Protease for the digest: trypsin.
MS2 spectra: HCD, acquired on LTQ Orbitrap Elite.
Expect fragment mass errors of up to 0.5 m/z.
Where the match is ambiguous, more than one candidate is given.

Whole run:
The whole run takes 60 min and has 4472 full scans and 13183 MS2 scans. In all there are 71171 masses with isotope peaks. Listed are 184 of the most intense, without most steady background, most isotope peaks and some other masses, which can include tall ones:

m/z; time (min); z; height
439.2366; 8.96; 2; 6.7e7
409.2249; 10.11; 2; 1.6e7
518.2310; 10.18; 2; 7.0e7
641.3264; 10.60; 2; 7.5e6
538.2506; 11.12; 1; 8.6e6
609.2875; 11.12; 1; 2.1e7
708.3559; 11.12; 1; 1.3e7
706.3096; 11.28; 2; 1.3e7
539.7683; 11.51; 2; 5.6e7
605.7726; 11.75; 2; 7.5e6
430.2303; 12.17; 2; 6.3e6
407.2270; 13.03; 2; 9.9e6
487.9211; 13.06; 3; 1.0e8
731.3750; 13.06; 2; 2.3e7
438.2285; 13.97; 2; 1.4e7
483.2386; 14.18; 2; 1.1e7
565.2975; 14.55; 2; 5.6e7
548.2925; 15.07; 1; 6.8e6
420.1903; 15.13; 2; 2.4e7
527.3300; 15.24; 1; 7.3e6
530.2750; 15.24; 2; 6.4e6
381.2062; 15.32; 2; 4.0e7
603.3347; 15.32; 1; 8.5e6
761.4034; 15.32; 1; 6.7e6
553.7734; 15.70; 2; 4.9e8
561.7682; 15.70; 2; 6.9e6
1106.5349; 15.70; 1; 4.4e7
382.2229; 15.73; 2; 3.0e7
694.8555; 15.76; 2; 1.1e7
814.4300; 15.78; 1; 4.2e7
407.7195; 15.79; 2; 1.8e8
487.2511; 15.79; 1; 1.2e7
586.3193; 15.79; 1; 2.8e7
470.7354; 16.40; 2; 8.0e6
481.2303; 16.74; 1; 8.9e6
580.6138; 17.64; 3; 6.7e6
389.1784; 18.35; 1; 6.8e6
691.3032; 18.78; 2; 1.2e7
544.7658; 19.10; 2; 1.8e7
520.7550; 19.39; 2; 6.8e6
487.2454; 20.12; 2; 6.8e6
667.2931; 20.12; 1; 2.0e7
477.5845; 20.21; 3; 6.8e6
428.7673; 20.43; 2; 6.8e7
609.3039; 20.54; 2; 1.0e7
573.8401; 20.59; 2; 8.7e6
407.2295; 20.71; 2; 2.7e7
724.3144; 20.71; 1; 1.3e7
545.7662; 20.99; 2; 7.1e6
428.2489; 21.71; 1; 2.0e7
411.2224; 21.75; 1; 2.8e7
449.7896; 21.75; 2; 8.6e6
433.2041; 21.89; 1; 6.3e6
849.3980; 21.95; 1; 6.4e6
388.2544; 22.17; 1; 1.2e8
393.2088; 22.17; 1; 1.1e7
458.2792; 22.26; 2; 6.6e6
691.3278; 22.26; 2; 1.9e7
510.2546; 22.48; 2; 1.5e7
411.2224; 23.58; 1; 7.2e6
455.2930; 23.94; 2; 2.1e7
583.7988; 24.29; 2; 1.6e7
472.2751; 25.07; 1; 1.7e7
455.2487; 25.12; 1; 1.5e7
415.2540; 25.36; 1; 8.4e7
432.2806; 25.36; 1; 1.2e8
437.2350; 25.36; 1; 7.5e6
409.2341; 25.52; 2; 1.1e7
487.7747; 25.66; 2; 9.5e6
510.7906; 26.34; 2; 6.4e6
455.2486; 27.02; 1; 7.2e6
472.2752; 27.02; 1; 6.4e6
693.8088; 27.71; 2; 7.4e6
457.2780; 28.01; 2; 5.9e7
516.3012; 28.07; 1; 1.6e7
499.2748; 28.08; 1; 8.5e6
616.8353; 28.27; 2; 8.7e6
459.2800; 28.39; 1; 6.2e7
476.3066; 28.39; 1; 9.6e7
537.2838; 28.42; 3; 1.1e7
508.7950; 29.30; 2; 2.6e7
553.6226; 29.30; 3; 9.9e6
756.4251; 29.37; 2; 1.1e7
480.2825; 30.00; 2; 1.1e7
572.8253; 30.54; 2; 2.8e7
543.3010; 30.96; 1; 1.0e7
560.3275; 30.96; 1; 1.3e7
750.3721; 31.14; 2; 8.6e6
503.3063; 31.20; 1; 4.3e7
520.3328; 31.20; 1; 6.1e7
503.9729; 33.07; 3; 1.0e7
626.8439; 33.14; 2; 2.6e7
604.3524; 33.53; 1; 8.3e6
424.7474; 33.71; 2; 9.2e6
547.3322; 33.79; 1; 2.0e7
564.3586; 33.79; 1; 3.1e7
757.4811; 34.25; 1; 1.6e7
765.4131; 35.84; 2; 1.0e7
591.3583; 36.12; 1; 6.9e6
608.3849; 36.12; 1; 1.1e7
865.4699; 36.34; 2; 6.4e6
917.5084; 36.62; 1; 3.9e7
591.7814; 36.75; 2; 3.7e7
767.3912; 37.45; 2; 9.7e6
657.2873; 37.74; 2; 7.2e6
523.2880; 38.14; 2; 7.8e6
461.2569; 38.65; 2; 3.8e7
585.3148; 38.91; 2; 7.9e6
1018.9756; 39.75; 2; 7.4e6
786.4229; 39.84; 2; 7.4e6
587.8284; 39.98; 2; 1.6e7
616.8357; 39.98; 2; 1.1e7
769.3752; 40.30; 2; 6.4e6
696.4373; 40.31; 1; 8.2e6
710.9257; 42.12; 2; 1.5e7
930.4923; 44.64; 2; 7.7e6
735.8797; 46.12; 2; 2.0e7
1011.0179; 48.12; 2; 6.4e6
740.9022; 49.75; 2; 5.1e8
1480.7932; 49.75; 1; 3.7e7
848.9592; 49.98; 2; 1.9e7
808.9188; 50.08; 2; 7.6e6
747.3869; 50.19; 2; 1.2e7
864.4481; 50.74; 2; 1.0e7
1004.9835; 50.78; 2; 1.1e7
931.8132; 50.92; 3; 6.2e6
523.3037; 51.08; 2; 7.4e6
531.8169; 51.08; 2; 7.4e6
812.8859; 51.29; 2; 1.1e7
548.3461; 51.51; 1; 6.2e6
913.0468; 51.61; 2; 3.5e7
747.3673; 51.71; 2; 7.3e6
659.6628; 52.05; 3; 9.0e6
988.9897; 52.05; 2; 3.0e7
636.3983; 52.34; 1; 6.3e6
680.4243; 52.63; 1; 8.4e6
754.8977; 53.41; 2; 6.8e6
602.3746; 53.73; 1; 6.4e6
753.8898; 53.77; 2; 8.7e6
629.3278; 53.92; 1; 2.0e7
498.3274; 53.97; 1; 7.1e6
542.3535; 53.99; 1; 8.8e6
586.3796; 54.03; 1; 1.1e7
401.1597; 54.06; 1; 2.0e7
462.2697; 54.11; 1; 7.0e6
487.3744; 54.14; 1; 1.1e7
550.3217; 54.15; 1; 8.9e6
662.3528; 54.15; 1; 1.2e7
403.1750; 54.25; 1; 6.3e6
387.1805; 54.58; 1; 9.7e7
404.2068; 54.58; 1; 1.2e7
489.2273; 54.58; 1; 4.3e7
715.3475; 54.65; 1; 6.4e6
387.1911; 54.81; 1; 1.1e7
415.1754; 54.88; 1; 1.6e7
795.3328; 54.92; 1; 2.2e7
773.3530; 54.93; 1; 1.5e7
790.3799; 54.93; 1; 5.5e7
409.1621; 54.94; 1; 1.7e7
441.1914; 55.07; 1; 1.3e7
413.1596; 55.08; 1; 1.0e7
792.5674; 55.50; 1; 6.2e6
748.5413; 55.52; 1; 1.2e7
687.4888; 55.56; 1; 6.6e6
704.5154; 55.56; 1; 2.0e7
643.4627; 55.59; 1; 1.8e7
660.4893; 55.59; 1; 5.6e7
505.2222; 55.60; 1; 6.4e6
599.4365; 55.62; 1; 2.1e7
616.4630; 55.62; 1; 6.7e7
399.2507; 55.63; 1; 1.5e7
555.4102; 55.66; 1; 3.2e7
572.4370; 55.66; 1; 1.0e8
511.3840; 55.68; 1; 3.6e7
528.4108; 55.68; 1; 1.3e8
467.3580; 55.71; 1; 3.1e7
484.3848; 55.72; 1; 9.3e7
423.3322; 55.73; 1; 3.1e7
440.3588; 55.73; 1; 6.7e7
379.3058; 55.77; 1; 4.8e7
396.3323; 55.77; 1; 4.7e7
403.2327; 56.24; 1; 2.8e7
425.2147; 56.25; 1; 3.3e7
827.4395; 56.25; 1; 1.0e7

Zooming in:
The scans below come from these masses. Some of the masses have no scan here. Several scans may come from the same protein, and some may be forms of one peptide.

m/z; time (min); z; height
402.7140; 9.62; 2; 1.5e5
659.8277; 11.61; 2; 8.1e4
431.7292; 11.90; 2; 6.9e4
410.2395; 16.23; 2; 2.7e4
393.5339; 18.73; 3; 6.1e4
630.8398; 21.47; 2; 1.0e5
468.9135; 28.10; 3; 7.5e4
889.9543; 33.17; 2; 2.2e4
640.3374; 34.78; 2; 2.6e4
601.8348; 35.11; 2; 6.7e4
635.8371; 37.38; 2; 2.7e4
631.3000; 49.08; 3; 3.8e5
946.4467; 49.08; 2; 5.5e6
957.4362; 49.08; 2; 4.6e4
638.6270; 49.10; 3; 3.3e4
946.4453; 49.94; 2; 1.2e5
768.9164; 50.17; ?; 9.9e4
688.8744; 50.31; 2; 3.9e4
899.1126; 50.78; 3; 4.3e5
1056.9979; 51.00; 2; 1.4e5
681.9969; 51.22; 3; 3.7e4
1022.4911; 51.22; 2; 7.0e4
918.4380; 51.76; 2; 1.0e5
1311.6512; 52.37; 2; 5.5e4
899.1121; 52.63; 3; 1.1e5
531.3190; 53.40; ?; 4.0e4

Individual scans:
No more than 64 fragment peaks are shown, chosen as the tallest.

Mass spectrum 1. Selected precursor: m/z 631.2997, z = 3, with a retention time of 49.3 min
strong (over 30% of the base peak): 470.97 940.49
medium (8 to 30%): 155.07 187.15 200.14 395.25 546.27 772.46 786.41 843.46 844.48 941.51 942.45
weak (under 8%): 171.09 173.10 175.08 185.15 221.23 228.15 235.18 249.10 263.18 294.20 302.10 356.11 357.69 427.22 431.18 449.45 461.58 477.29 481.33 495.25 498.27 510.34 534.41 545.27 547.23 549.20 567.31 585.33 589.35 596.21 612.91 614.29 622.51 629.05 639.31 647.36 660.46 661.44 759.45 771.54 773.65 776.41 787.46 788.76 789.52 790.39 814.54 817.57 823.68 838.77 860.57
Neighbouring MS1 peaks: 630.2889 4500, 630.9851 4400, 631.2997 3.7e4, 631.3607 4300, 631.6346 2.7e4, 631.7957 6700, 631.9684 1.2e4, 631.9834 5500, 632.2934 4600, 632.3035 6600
Proposed peptide: NIQAASFGYPGFEDTFK
Match probability: 0.99
Alternatives: n/a
From: Extracellular solute-binding protein family 1 (Ccel_0145, B8I4H9)
Annotated peaks:
294.20 y2
395.25 y3
510.34 y4
639.31 y5
786.41 y6
843.46 y7
940.49 y8
470.97 y8 2+
228.15 b2
427.22 b4
498.27 b5
585.33 b6
789.52 b8
567.31 b6-H2O
200.14 a2
787.46 y6 iso1
790.39 b8 iso1
844.48 y7 iso1
941.51 y8 iso1

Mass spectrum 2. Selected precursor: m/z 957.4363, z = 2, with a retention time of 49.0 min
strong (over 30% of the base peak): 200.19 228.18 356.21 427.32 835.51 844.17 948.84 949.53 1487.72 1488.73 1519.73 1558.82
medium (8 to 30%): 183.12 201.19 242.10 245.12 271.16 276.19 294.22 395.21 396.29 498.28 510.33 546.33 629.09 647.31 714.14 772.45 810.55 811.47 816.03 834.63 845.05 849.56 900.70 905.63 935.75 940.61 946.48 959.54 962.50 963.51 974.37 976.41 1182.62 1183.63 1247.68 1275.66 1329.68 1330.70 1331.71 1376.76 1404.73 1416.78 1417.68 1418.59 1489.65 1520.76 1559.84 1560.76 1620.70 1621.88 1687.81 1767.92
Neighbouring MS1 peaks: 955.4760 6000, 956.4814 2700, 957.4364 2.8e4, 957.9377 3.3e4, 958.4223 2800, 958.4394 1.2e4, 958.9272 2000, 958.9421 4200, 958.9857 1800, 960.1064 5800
Proposed peptide: not identified

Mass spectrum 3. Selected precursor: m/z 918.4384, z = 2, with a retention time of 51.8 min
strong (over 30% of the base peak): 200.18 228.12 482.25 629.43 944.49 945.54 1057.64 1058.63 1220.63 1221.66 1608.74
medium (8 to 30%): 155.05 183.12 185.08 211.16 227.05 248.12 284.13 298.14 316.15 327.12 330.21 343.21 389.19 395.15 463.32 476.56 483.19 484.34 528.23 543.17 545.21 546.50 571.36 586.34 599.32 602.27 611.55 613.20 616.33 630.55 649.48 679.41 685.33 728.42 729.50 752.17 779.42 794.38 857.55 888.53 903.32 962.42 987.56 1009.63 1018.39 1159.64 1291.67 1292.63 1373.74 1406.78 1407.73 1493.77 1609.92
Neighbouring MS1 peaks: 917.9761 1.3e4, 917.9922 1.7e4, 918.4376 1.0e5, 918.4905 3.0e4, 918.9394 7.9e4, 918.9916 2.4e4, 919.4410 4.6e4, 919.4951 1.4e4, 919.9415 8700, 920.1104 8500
Proposed peptide: NLDSDAYLSEVFSFTK
Match probability: 0.99
Alternatives: n/a
From: Xanthine phosphoribosyltransferase (xpt, B8I1G1)
Annotated peaks:
248.12 y2
395.15 y3
482.25 y4
629.43 y5
728.42 y6
857.55 y7
944.49 y8
1057.64 y9
1220.63 y10
1291.67 y11
1406.78 y12
1493.77 y13
1608.74 y14
228.12 b2
343.21 b3
545.21 b5
616.33 b6
779.42 b7
211.16 b2-NH3
528.23 b5-NH3
599.32 b6-NH3
962.42 b9-NH3
200.18 a2
483.19 y4 iso1
630.55 y5 iso1
945.54 y8 iso1
1058.63 y9 iso1
1221.66 y10 iso1
1292.63 y11 iso1
1407.73 y12 iso1
1609.92 y14 iso1

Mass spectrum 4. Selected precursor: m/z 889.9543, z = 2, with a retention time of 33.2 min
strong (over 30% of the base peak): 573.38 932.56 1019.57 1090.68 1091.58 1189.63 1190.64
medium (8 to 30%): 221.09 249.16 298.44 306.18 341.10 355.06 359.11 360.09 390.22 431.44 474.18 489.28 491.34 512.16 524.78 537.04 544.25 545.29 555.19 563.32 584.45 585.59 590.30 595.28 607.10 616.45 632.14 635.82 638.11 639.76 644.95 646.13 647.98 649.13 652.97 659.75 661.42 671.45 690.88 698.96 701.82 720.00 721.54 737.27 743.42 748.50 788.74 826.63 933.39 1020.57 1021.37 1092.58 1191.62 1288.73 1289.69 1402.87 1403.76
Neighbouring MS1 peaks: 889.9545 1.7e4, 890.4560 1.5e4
Proposed peptide: TFGANVVASPSTLTNSGR
Match probability: 0.99
Alternatives: n/a
From: Tryptophan synthase beta chain (trpB, B8I614)
Annotated peaks:
748.50 y7
932.56 y9
1019.57 y10
1090.68 y11
1189.63 y12
1288.73 y13
644.95 y13 2+
1402.87 y14
249.16 b2
306.18 b3
491.34 b5
590.30 b6
474.18 b5-NH3
573.38 b6-NH3
671.45 b7-H2O
743.42 b8-NH3
221.09 a2
661.42 a7
933.39 y9 iso1
1020.57 y10 iso1
1091.58 y11 iso1
1190.64 y12 iso1
1403.76 y14 iso1

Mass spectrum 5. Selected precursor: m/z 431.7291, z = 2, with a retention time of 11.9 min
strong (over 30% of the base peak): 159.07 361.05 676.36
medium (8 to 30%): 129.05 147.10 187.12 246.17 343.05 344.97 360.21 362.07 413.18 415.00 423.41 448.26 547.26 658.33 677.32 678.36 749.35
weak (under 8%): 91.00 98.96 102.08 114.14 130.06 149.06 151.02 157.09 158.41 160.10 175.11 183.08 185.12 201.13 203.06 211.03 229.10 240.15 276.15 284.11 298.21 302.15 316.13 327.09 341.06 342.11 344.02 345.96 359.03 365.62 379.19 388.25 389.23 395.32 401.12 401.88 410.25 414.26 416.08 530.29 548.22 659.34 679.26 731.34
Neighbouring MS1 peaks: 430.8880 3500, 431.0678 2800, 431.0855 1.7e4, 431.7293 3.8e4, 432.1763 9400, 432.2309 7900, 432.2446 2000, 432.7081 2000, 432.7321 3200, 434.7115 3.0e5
Proposed peptide: SVEVSDVK
Match probability: 0.99
Alternatives: n/a
From: Peptidase M23 (Ccel_2905, B8I899)
Annotated peaks:
147.10 y1
246.17 y2
361.05 y3
448.26 y4
547.26 y5
676.36 y6
187.12 b2
316.13 b3
129.05 y1-H2O
229.10 y2-NH3
530.29 y5-NH3
658.33 y6-H2O
298.21 b3-H2O
159.07 a2
362.07 y3 iso1
548.22 y5 iso1
677.32 y6 iso1

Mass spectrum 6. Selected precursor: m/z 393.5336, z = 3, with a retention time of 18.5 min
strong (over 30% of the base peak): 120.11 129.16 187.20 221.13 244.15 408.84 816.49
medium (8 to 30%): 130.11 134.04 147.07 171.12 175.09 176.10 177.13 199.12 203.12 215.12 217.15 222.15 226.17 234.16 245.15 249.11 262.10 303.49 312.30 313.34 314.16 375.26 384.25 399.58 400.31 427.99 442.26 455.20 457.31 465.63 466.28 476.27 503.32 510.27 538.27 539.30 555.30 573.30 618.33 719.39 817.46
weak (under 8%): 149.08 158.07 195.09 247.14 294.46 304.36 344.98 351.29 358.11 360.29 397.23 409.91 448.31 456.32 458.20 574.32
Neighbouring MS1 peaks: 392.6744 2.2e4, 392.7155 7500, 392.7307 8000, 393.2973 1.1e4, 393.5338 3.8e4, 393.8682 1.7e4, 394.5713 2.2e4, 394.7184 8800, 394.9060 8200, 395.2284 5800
Proposed peptide: TFNPTDKMPK
Match probability: 0.99
Alternatives: n/a
From: Elongation factor P (efp, B8I3C7)
Annotated peaks:
147.07 y1
244.15 y2
375.26 y3
503.32 y4
618.33 y5
719.39 y6
360.29 y6 2+
816.49 y7
408.84 y7 2+
539.30 y9 2+
249.11 b2
129.16 y1-H2O
226.17 y2-H2O
358.11 y3-NH3
351.29 y6-H2O 2+
442.26 b4-H2O
221.13 a2
120.11 imm. F
817.46 y7 iso1

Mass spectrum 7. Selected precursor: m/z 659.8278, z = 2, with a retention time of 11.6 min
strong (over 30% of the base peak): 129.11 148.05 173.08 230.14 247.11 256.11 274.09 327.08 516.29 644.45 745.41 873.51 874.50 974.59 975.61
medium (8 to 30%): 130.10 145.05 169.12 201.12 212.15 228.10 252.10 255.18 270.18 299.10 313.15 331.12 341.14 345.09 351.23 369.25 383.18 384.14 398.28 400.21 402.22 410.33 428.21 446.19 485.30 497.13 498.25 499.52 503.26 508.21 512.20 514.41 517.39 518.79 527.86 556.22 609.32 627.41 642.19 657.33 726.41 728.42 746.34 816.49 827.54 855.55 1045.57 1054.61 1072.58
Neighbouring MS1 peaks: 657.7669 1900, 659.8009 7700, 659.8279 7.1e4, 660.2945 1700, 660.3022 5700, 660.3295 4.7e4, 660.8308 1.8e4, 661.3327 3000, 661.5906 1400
Proposed peptide: GDTATGATKPATVE
Match probability: 0.99
Alternatives: n/a
From: Elongation factor P (efp, B8I3C7)
Annotated peaks:
148.05 y1
247.11 y2
516.29 y5
644.45 y6
745.41 y7
816.49 y8
873.51 y9
974.59 y10
1045.57 y11
173.08 b2
274.09 b3
345.09 b4
446.19 b5
503.26 b6
1072.58 b12
728.42 y7-NH3
256.11 b3-H2O
327.08 b4-H2O
428.21 b5-H2O
485.30 b6-H2O
556.22 b7-H2O
657.33 b8-H2O
1054.61 b12-H2O
145.05 a2
402.22 y4-NH3 or b9 2+
517.39 y5 iso1
746.34 y7 iso1
874.50 y9 iso1
975.61 y10 iso1

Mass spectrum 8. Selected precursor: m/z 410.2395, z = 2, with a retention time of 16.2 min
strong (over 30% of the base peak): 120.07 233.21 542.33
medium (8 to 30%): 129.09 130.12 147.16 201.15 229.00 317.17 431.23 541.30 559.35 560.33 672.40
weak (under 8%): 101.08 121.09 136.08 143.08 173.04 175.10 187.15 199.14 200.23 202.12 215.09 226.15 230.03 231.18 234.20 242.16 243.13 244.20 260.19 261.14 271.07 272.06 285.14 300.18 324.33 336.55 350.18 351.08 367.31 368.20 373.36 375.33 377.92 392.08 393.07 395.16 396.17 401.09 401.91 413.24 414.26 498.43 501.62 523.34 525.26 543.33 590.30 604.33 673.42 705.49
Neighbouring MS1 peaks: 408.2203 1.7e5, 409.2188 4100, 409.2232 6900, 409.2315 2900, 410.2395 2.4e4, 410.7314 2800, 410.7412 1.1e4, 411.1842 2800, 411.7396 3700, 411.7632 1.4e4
Proposed peptide: FLQNGIK
Match probability: 0.99
Alternatives: n/a
From: Extracellular solute-binding protein family 1 (Ccel_0145, B8I4H9)
Annotated peaks:
147.16 y1
260.19 y2
317.17 y3
431.23 y4
559.35 y5
672.40 y6
261.14 b2
560.33 b5
129.09 y1-H2O
130.12 y1-NH3
242.16 y2-H2O
300.18 y3-NH3
541.30 y5-H2O
233.21 a2
542.33 y5-NH3 or b5-H2O

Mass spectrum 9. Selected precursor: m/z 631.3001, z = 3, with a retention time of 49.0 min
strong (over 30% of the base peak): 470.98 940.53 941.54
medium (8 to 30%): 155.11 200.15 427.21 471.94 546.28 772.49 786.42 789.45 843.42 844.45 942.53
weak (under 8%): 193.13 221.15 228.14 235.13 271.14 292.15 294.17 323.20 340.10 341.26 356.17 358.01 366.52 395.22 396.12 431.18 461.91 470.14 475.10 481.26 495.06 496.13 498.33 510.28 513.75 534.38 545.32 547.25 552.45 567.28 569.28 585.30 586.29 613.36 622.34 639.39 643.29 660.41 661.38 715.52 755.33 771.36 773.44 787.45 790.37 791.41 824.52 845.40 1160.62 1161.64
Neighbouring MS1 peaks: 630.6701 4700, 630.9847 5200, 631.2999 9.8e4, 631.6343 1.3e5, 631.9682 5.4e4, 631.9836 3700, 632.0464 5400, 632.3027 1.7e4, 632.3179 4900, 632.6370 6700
The same precursor as scan 1 and at about the same time. Shared peaks include that scan's b8, y2, y4, y5, y6, y7, y8 and y8 2+.
Proposed peptide: NIQAASFGYPGFEDTFK
Match probability: 0.99
Alternatives: n/a
From: Extracellular solute-binding protein family 1 (Ccel_0145, B8I4H9)
Annotated peaks:
294.17 y2
510.28 y4
639.39 y5
786.42 y6
843.42 y7
940.53 y8
470.98 y8 2+
552.45 y9 2+
1160.62 y10
228.14 b2
356.17 b3
427.21 b4
498.33 b5
585.30 b6
789.45 b8
622.34 y5-NH3
481.26 b5-NH3
567.28 b6-H2O
772.49 b8-NH3
200.15 a2
773.44 b8-NH3 iso1
787.45 y6 iso1
790.37 b8 iso1
941.54 y8 iso1

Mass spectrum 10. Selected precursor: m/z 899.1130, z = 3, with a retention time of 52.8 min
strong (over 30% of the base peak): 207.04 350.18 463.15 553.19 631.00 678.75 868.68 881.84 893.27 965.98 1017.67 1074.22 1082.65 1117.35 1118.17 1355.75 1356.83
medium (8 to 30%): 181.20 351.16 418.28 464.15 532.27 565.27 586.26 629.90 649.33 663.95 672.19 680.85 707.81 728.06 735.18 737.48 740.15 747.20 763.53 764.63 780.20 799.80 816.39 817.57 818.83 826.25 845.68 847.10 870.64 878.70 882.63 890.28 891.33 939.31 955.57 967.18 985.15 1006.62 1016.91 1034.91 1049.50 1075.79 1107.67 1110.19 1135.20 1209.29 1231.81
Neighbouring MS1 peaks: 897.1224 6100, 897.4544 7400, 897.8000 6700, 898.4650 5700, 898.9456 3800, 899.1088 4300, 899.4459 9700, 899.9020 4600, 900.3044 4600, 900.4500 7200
Proposed peptide: AYDISLTDANYIPHFDTVIEAQAK
Match probability: 0.90
Alternatives: n/a
From: Extracellular solute-binding protein family 1 (Ccel_0145, B8I4H9)
Annotated peaks:
629.90 y11 2+
1355.75 y12
735.18 y13 2+
816.39 y14 2+
1016.91 y18 2+
1117.35 y20 2+
350.18 b3
463.15 b4
1075.79 b19 2+
532.27 b5-H2O
207.04 a2
678.75 y12 2+ or y18 3+
893.27 prec-H2O 3+
351.16 b3 iso1
1356.83 y12 iso1

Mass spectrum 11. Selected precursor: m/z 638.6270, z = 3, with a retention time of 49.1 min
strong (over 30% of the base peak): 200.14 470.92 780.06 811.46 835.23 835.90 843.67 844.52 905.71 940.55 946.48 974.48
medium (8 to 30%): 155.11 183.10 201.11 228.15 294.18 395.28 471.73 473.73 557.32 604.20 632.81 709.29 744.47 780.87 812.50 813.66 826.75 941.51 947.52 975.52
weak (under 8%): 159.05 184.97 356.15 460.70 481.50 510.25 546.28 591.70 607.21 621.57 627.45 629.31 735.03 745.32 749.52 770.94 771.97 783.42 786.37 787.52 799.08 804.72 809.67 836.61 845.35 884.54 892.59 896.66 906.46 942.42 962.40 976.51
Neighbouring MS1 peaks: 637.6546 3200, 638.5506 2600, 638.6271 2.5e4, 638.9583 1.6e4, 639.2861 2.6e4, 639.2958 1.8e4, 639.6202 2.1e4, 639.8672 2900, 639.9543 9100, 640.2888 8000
Proposed peptide: not identified

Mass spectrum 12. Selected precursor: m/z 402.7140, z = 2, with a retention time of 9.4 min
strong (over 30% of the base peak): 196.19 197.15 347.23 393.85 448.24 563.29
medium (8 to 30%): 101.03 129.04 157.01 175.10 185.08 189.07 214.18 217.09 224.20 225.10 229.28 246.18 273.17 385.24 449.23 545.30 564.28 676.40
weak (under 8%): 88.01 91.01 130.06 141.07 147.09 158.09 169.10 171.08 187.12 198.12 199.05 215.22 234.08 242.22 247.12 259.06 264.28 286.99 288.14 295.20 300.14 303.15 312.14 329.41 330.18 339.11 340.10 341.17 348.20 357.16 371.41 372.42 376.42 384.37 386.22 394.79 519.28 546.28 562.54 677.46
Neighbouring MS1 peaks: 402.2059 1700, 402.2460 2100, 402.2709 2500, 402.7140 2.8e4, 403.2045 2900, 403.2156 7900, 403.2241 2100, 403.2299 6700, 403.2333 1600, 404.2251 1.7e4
Proposed peptide: QLDTTAR
Match probability: 0.85
Alternatives: AGIDTTAR, probability 0.15
From: Tryptophan synthase beta chain (trpB, B8I614)
Annotated peaks under the best match:
175.10 y1
246.18 y2
347.23 y3
448.24 y4
563.29 y5
676.40 y6
242.22 b2
357.16 b3
545.30 y5-H2O
273.17 y5-H2O 2+
224.20 b2-H2O
225.10 b2-NH3
101.03 a1
214.18 a2
393.85 prec-H2O 2+
449.23 y4 iso1
564.28 y5 iso1

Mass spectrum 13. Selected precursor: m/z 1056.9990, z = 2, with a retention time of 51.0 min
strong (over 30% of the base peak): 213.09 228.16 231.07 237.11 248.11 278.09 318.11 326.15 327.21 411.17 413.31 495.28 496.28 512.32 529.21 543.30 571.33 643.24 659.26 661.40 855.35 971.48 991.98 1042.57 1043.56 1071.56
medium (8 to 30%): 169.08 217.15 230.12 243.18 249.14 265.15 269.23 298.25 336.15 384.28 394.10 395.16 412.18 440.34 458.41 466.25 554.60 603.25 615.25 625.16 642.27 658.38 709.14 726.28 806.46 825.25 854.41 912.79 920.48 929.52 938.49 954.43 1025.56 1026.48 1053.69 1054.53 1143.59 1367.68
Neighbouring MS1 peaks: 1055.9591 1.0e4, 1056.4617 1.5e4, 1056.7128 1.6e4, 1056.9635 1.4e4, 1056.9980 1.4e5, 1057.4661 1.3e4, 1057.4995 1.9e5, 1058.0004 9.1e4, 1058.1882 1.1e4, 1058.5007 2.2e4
Proposed peptide: LNVLMASNQAPDISFTYND
Match probability: 0.99
Alternatives: n/a
From: Extracellular solute-binding protein family 1 (Ccel_0145, B8I4H9)
Annotated peaks:
248.11 y2
411.17 y3
512.32 y4
659.26 y5
1071.56 y9
228.16 b2
327.21 b3
440.34 b4
571.33 b5
971.48 b9
1042.57 b10
1367.68 b13
230.12 y2-H2O
394.10 y3-NH3
1054.53 y9-NH3
954.43 b9-NH3
1025.56 b10-NH3
543.30 a5
642.27 y5-NH3 or b6
1026.48 b10-NH3 iso1
1043.56 b10 iso1

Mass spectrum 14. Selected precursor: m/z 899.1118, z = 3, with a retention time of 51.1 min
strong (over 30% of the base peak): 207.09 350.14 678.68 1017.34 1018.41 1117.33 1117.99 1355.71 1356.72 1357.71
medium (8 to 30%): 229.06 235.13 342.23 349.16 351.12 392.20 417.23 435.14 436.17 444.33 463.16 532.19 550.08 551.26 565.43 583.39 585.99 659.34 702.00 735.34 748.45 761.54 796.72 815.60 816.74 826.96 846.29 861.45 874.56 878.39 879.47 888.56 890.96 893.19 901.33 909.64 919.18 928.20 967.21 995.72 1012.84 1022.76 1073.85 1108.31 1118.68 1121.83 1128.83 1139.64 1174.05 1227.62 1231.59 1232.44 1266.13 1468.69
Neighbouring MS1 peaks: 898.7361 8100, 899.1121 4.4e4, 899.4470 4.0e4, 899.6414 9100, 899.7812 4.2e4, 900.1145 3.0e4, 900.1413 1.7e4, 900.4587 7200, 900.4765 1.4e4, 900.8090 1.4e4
The same precursor as scan 10, but 2 min earlier. The peaks in common include scan 10's b3, b4, y12, y13 2+, y18 2+ and y20 2+.
Proposed peptide: AYDISLTDANYIPHFDTVIEAQAK
Match probability: 0.99
Alternatives: n/a
From: Extracellular solute-binding protein family 1 (Ccel_0145, B8I4H9)
Annotated peaks:
417.23 y4
659.34 y6
1121.83 y10
1355.71 y12
1468.69 y13
735.34 y13 2+
1017.34 y18 2+
1073.85 y19 2+
1117.33 y20 2+
1174.05 y21 2+
235.13 b2
350.14 b3
463.16 b4
550.08 b5
879.47 b8
1227.62 b11
919.18 b16 2+
532.19 b5-H2O
1266.13 b23-H2O 2+
207.09 a2
678.68 y12 2+ or y18 3+
861.45 b15 2+ or b8-H2O
893.19 prec-H2O 3+
351.12 b3 iso1
1356.72 y12 iso1

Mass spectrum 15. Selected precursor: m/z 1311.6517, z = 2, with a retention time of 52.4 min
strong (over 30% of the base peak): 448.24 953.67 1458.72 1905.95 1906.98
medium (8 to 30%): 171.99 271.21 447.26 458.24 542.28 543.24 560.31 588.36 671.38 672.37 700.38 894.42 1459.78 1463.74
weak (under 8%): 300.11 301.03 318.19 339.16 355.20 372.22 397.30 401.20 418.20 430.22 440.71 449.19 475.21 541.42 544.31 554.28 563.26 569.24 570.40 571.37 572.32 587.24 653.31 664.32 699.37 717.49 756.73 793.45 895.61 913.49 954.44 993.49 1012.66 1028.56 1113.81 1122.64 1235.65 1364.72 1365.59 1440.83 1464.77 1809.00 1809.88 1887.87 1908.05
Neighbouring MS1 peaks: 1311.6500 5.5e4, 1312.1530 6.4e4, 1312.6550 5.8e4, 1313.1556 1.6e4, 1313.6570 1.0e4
Proposed peptide: GNVFGIEPPTFVELEVTETDPGFK
Match probability: 0.99
Alternatives: n/a
From: Elongation factor P (efp, B8I3C7)
Annotated peaks:
448.24 y4
563.26 y5
664.32 y6
793.45 y7
993.49 y9
1122.64 y10
1235.65 y11
1364.72 y12
1463.74 y13
1809.00 y16
1905.95 y17
953.67 y17 2+
171.99 b2
271.21 b3
418.20 b4
475.21 b5
588.36 b6
717.49 b7
1012.66 b10
430.22 y4-H2O
1887.87 y17-H2O
401.20 b4-NH3
458.24 b5-NH3
570.40 b6-H2O
699.37 b7-H2O
700.38 b7-NH3
447.26 a5
560.31 a6
894.42 y8 or b9-NH3
449.19 y4 iso1
1365.59 y12 iso1
1464.77 y13 iso1
1809.88 y16 iso1
1906.98 y17 iso1

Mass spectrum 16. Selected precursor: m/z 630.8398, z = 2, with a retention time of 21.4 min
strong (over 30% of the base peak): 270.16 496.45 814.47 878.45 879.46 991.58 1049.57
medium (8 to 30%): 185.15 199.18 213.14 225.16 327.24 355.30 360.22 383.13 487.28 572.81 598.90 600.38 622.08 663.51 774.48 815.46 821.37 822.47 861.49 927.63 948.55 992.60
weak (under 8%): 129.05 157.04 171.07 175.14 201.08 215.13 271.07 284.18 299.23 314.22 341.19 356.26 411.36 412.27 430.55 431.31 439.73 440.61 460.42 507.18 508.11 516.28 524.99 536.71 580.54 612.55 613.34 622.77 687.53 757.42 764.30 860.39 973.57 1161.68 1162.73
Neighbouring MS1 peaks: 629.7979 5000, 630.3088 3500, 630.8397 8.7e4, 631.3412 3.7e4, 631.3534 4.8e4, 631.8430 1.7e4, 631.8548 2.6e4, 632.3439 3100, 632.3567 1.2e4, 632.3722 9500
Proposed peptide: VGIIGGTGM(ox)VGQR
Match probability: 0.99
Alternatives: n/a
From: Aspartate-semialdehyde dehydrogenase (Ccel_2591, B8I6S7)
Annotated peaks:
175.14 y1
360.22 y3
663.51 y6
764.30 y7
821.37 y8
411.36 y8 2+
878.45 y9
439.73 y9 2+
991.58 y10
496.45 y10 2+
1161.68 y12
270.16 b3
383.13 b4
860.39 y9-H2O
861.49 y9-NH3
973.57 y10-H2O
487.28 y10-H2O 2+
580.54 b7-H2O
129.05 a2
355.30 a4
412.27 a5
774.48 a9
622.08 prec-H2O 2+
822.47 y8 iso1
879.46 y9 iso1
992.60 y10 iso1

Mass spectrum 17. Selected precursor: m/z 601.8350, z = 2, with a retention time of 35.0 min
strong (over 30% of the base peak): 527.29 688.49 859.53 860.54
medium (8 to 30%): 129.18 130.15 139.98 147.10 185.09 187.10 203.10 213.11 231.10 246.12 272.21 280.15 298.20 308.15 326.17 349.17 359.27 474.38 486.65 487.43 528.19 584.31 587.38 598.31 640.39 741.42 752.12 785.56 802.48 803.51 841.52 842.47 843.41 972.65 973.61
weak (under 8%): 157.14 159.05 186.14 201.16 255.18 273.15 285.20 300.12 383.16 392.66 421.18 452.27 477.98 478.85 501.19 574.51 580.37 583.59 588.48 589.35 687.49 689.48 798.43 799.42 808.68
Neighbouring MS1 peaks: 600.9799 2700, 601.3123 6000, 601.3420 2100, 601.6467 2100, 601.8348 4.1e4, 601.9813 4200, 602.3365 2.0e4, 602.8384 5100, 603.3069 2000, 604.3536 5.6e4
Proposed peptide: ETIGNTLDLVK
Match probability: 0.99
Alternatives: n/a
From: Elongation factor P (efp, B8I3C7)
Annotated peaks:
147.10 y1
246.12 y2
359.27 y3
474.38 y4
587.38 y5
688.49 y6
802.48 y7
859.53 y8
972.65 y9
231.10 b2
129.18 y1-H2O
130.15 y1-NH3
285.20 y5-H2O 2+
841.52 y8-H2O
842.47 y8-NH3
213.11 b2-H2O
326.17 b3-H2O
383.16 b4-H2O
598.31 b6-H2O
203.10 a2
588.48 y5 iso1
689.48 y6 iso1
803.51 y7 iso1
843.41 y8-NH3 iso1
860.54 y8 iso1
973.61 y9 iso1

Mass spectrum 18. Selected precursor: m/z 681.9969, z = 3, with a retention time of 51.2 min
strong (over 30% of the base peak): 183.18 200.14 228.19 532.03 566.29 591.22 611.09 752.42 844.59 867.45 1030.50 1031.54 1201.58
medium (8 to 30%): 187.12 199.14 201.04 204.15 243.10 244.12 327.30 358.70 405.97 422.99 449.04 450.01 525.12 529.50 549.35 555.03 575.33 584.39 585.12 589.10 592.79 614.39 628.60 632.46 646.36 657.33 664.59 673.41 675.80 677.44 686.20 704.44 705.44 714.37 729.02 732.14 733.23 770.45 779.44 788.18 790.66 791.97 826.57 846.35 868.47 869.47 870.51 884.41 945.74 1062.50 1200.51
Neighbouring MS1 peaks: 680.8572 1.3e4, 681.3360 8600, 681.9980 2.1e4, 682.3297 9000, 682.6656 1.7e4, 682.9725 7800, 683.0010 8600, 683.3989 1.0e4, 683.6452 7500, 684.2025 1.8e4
Proposed peptide: NIVGNFAQGIYDADQSFGK
Match probability: 0.99
Alternatives: n/a
From: Sulfatase (Ccel_3382, B8I1N5)
Annotated peaks:
204.15 y2
566.29 y5
752.42 y7
867.45 y8
1030.50 y9
1200.51 y11
228.19 b2
327.30 b3
844.59 b8
187.12 y2-NH3
549.35 y5-NH3
673.41 b13-H2O 2+
200.14 a2
868.47 y8 iso1
1031.54 y9 iso1

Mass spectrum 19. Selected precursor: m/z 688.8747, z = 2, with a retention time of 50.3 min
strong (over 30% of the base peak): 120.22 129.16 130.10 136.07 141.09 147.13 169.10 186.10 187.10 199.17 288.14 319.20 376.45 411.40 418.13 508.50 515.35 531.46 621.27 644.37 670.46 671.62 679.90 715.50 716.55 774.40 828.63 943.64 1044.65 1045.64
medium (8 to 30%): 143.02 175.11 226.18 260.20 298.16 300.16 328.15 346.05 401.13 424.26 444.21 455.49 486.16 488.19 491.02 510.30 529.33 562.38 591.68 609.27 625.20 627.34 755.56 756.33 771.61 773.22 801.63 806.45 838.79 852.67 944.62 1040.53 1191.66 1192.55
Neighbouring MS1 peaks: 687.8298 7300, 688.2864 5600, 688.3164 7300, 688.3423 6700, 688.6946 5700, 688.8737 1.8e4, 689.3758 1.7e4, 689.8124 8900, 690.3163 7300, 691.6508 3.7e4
Proposed peptide: ANFTDLALIVN(deam)GK
Match probability: 0.90
Alternatives: n/a
From: Extracellular solute-binding protein family 1 (Ccel_0145, B8I4H9)
Annotated peaks:
147.13 y1
319.20 y3
418.13 y4
531.46 y5
644.37 y6
715.50 y7
828.63 y8
943.64 y9
1044.65 y10
1191.66 y11
186.10 b2
129.16 y1-H2O
627.34 y6-NH3
169.10 b2-NH3
1040.53 b10-H2O
679.90 prec-H2O 2+
120.22 imm. F
716.55 y7 iso1
944.62 y9 iso1
1045.64 y10 iso1

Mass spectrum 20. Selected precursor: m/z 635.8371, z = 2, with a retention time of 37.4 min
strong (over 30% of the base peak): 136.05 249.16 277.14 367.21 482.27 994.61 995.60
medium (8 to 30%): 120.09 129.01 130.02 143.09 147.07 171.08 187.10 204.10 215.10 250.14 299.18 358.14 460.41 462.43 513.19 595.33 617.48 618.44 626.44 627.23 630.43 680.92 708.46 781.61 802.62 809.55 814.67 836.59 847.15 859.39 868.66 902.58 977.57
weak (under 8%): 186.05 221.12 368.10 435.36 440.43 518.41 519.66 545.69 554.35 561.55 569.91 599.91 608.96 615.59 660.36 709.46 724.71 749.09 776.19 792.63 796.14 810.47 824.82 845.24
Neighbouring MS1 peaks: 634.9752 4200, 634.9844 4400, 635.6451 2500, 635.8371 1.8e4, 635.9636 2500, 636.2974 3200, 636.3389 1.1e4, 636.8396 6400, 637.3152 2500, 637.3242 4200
Proposed peptide: YLGQTLLDYGK
Match probability: 0.99
Alternatives: n/a
From: Extracellular solute-binding protein family 1 (Ccel_0145, B8I4H9)
Annotated peaks:
147.07 y1
204.10 y2
367.21 y3
482.27 y4
595.33 y5
708.46 y6
809.55 y7
994.61 y9
554.35 y10 2+
277.14 b2
186.05 y2-H2O
187.10 y2-NH3
460.41 y8-H2O 2+
249.16 a2
368.10 y3 iso1
810.47 y7 iso1
995.60 y9 iso1

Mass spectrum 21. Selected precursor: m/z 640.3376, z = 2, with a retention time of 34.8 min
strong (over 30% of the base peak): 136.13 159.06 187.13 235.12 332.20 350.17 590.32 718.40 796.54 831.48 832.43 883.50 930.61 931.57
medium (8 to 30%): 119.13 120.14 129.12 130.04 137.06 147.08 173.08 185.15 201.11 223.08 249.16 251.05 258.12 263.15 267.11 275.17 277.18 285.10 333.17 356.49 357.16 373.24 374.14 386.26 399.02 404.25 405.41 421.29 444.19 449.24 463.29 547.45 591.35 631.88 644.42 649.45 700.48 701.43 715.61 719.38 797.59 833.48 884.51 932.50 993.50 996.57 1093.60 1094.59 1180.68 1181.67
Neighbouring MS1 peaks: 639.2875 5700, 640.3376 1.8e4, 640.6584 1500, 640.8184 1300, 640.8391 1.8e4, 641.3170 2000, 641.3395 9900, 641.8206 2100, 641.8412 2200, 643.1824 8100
Proposed peptide: VSYVIQWEQK
Match probability: 0.99
Alternatives: n/a
From: Nucleotidyl transferase (Ccel_0970, B8I972)
Annotated peaks:
147.08 y1
275.17 y2
404.25 y3
590.32 y4
718.40 y5
831.48 y6
930.61 y7
1093.60 y8
547.45 y8 2+
1180.68 y9
187.13 b2
350.17 b3
449.24 b4
129.12 y1-H2O
386.26 y3-H2O
332.20 b3-H2O
421.29 a4
136.13 imm. Y
719.38 y5 iso1
832.43 y6 iso1
931.57 y7 iso1
1181.67 y9 iso1

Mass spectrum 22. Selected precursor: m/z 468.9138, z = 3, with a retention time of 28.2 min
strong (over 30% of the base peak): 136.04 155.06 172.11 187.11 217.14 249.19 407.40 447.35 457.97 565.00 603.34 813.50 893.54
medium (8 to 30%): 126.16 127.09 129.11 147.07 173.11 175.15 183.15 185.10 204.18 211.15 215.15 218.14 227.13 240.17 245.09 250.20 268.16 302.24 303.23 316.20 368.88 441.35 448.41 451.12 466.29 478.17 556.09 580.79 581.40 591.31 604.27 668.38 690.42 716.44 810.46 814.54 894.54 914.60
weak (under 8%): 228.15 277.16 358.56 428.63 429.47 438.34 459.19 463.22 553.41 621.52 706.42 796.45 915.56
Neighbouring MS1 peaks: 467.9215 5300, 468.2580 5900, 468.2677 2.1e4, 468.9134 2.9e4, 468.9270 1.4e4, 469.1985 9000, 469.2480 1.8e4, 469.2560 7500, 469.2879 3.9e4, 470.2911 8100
Proposed peptide: YIDVTPIHYQR
Match probability: 0.99
Alternatives: n/a
From: Nucleotidyl transferase (Ccel_0970, B8I972)
Annotated peaks:
175.15 y1
466.29 y3
603.34 y4
302.24 y4 2+
716.44 y5
358.56 y5 2+
813.50 y6
407.40 y6 2+
914.60 y7
457.97 y7 2+
565.00 y9 2+
621.52 y10 2+
277.16 b2
796.45 y6-NH3
249.19 a2
136.04 imm. Y
604.27 y4 iso1
814.54 y6 iso1
915.56 y7 iso1

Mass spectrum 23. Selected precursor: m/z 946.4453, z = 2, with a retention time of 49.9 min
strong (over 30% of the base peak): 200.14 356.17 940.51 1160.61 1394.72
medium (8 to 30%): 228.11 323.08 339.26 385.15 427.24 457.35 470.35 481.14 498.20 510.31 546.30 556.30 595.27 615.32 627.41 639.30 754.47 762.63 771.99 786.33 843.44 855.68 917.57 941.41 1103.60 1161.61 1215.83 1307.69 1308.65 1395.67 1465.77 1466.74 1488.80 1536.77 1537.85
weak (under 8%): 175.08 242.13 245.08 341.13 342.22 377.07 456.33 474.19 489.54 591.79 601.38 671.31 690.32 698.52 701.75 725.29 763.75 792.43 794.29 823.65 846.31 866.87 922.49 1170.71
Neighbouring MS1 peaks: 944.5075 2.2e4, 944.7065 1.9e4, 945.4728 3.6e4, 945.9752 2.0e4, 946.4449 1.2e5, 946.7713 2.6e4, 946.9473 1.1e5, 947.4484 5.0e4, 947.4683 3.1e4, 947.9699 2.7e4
The same neutral mass as scan 1, at another charge. The peaks in common include scan 1's b2, b4, b5, y4, y5, y6, y7 and y8.
Proposed peptide: NIQAASFGYPGFEDTFK
Match probability: 0.99
Alternatives: n/a
From: Extracellular solute-binding protein family 1 (Ccel_0145, B8I4H9)
Annotated peaks:
510.31 y4
639.30 y5
786.33 y6
843.44 y7
940.51 y8
1103.60 y9
1160.61 y10
1307.69 y11
1394.72 y12
1465.77 y13
1536.77 y14
228.11 b2
356.17 b3
427.24 b4
498.20 b5
922.49 y8-H2O
339.26 b3-NH3
200.14 a2
470.35 a5
941.41 y8 iso1
1161.61 y10 iso1
1308.65 y11 iso1
1395.67 y12 iso1
1466.74 y13 iso1
1537.85 y14 iso1

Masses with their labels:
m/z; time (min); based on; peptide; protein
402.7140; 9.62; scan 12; QLDTTAR; trpB
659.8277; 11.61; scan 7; GDTATGATKPATVE; efp
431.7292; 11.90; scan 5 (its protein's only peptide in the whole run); SVEVSDVK; Peptidase M23 (B8I899) (rests on one peptide)
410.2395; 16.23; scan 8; FLQNGIK; Extracellular solute-binding protein family 1 (B8I4H9)
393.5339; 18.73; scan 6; TFNPTDKMPK; efp
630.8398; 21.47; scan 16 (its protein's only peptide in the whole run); VGIIGGTGM(ox)VGQR; Aspartate-semialdehyde dehydrogenase (B8I6S7) (rests on one peptide)
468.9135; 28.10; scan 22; YIDVTPIHYQR; Nucleotidyl transferase (B8I972)
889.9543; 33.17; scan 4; TFGANVVASPSTLTNSGR; trpB
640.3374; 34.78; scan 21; VSYVIQWEQK; Nucleotidyl transferase (B8I972)
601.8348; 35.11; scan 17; ETIGNTLDLVK; efp
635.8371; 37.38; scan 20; YLGQTLLDYGK; Extracellular solute-binding protein family 1 (B8I4H9)
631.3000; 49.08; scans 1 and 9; NIQAASFGYPGFEDTFK; Extracellular solute-binding protein family 1 (B8I4H9)
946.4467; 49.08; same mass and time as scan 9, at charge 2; NIQAASFGYPGFEDTFK; Extracellular solute-binding protein family 1 (B8I4H9)
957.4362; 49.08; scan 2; unknown; -
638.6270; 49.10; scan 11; unknown; -
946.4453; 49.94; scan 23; NIQAASFGYPGFEDTFK; Extracellular solute-binding protein family 1 (B8I4H9)
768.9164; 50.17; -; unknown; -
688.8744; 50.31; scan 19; ANFTDLALIVN(deam)GK; Extracellular solute-binding protein family 1 (B8I4H9)
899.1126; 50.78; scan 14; AYDISLTDANYIPHFDTVIEAQAK; Extracellular solute-binding protein family 1 (B8I4H9)
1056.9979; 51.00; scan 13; LNVLMASNQAPDISFTYND; Extracellular solute-binding protein family 1 (B8I4H9)
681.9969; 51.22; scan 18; NIVGNFAQGIYDADQSFGK; Sulfatase (B8I1N5)
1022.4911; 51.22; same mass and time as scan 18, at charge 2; NIVGNFAQGIYDADQSFGK; Sulfatase (B8I1N5)
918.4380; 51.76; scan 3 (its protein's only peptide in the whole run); NLDSDAYLSEVFSFTK; xpt (rests on one peptide)
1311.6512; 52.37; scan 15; GNVFGIEPPTFVELEVTETDPGFK; efp
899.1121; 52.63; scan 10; AYDISLTDANYIPHFDTVIEAQAK; Extracellular solute-binding protein family 1 (B8I4H9)
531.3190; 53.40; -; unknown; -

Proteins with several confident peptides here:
- Scans 1, 8, 9, 10, 13, 14, 19, 20 and 23: 6 peptides of Extracellular solute-binding protein family 1 (Ccel_0145, B8I4H9). These scans cover residues 102-120, 149-159, 382-388, 415-427, 435-451 and 453-476 of its 530 residues.
- Scans 4 and 12: 2 peptides of Tryptophan synthase beta chain (trpB, B8I614). These scans cover residues 94-100 and 179-196 of its 454 residues.
- Scans 6, 7, 15 and 17: 4 peptides of Elongation factor P (efp, B8I3C7). These scans cover residues 53-62, 96-106 and 118-155 of its 186 residues.
- Scans 21 and 22: 2 peptides of Nucleotidyl transferase (Ccel_0970, B8I972). These scans cover residues 73-82 and 184-194 of its 244 residues.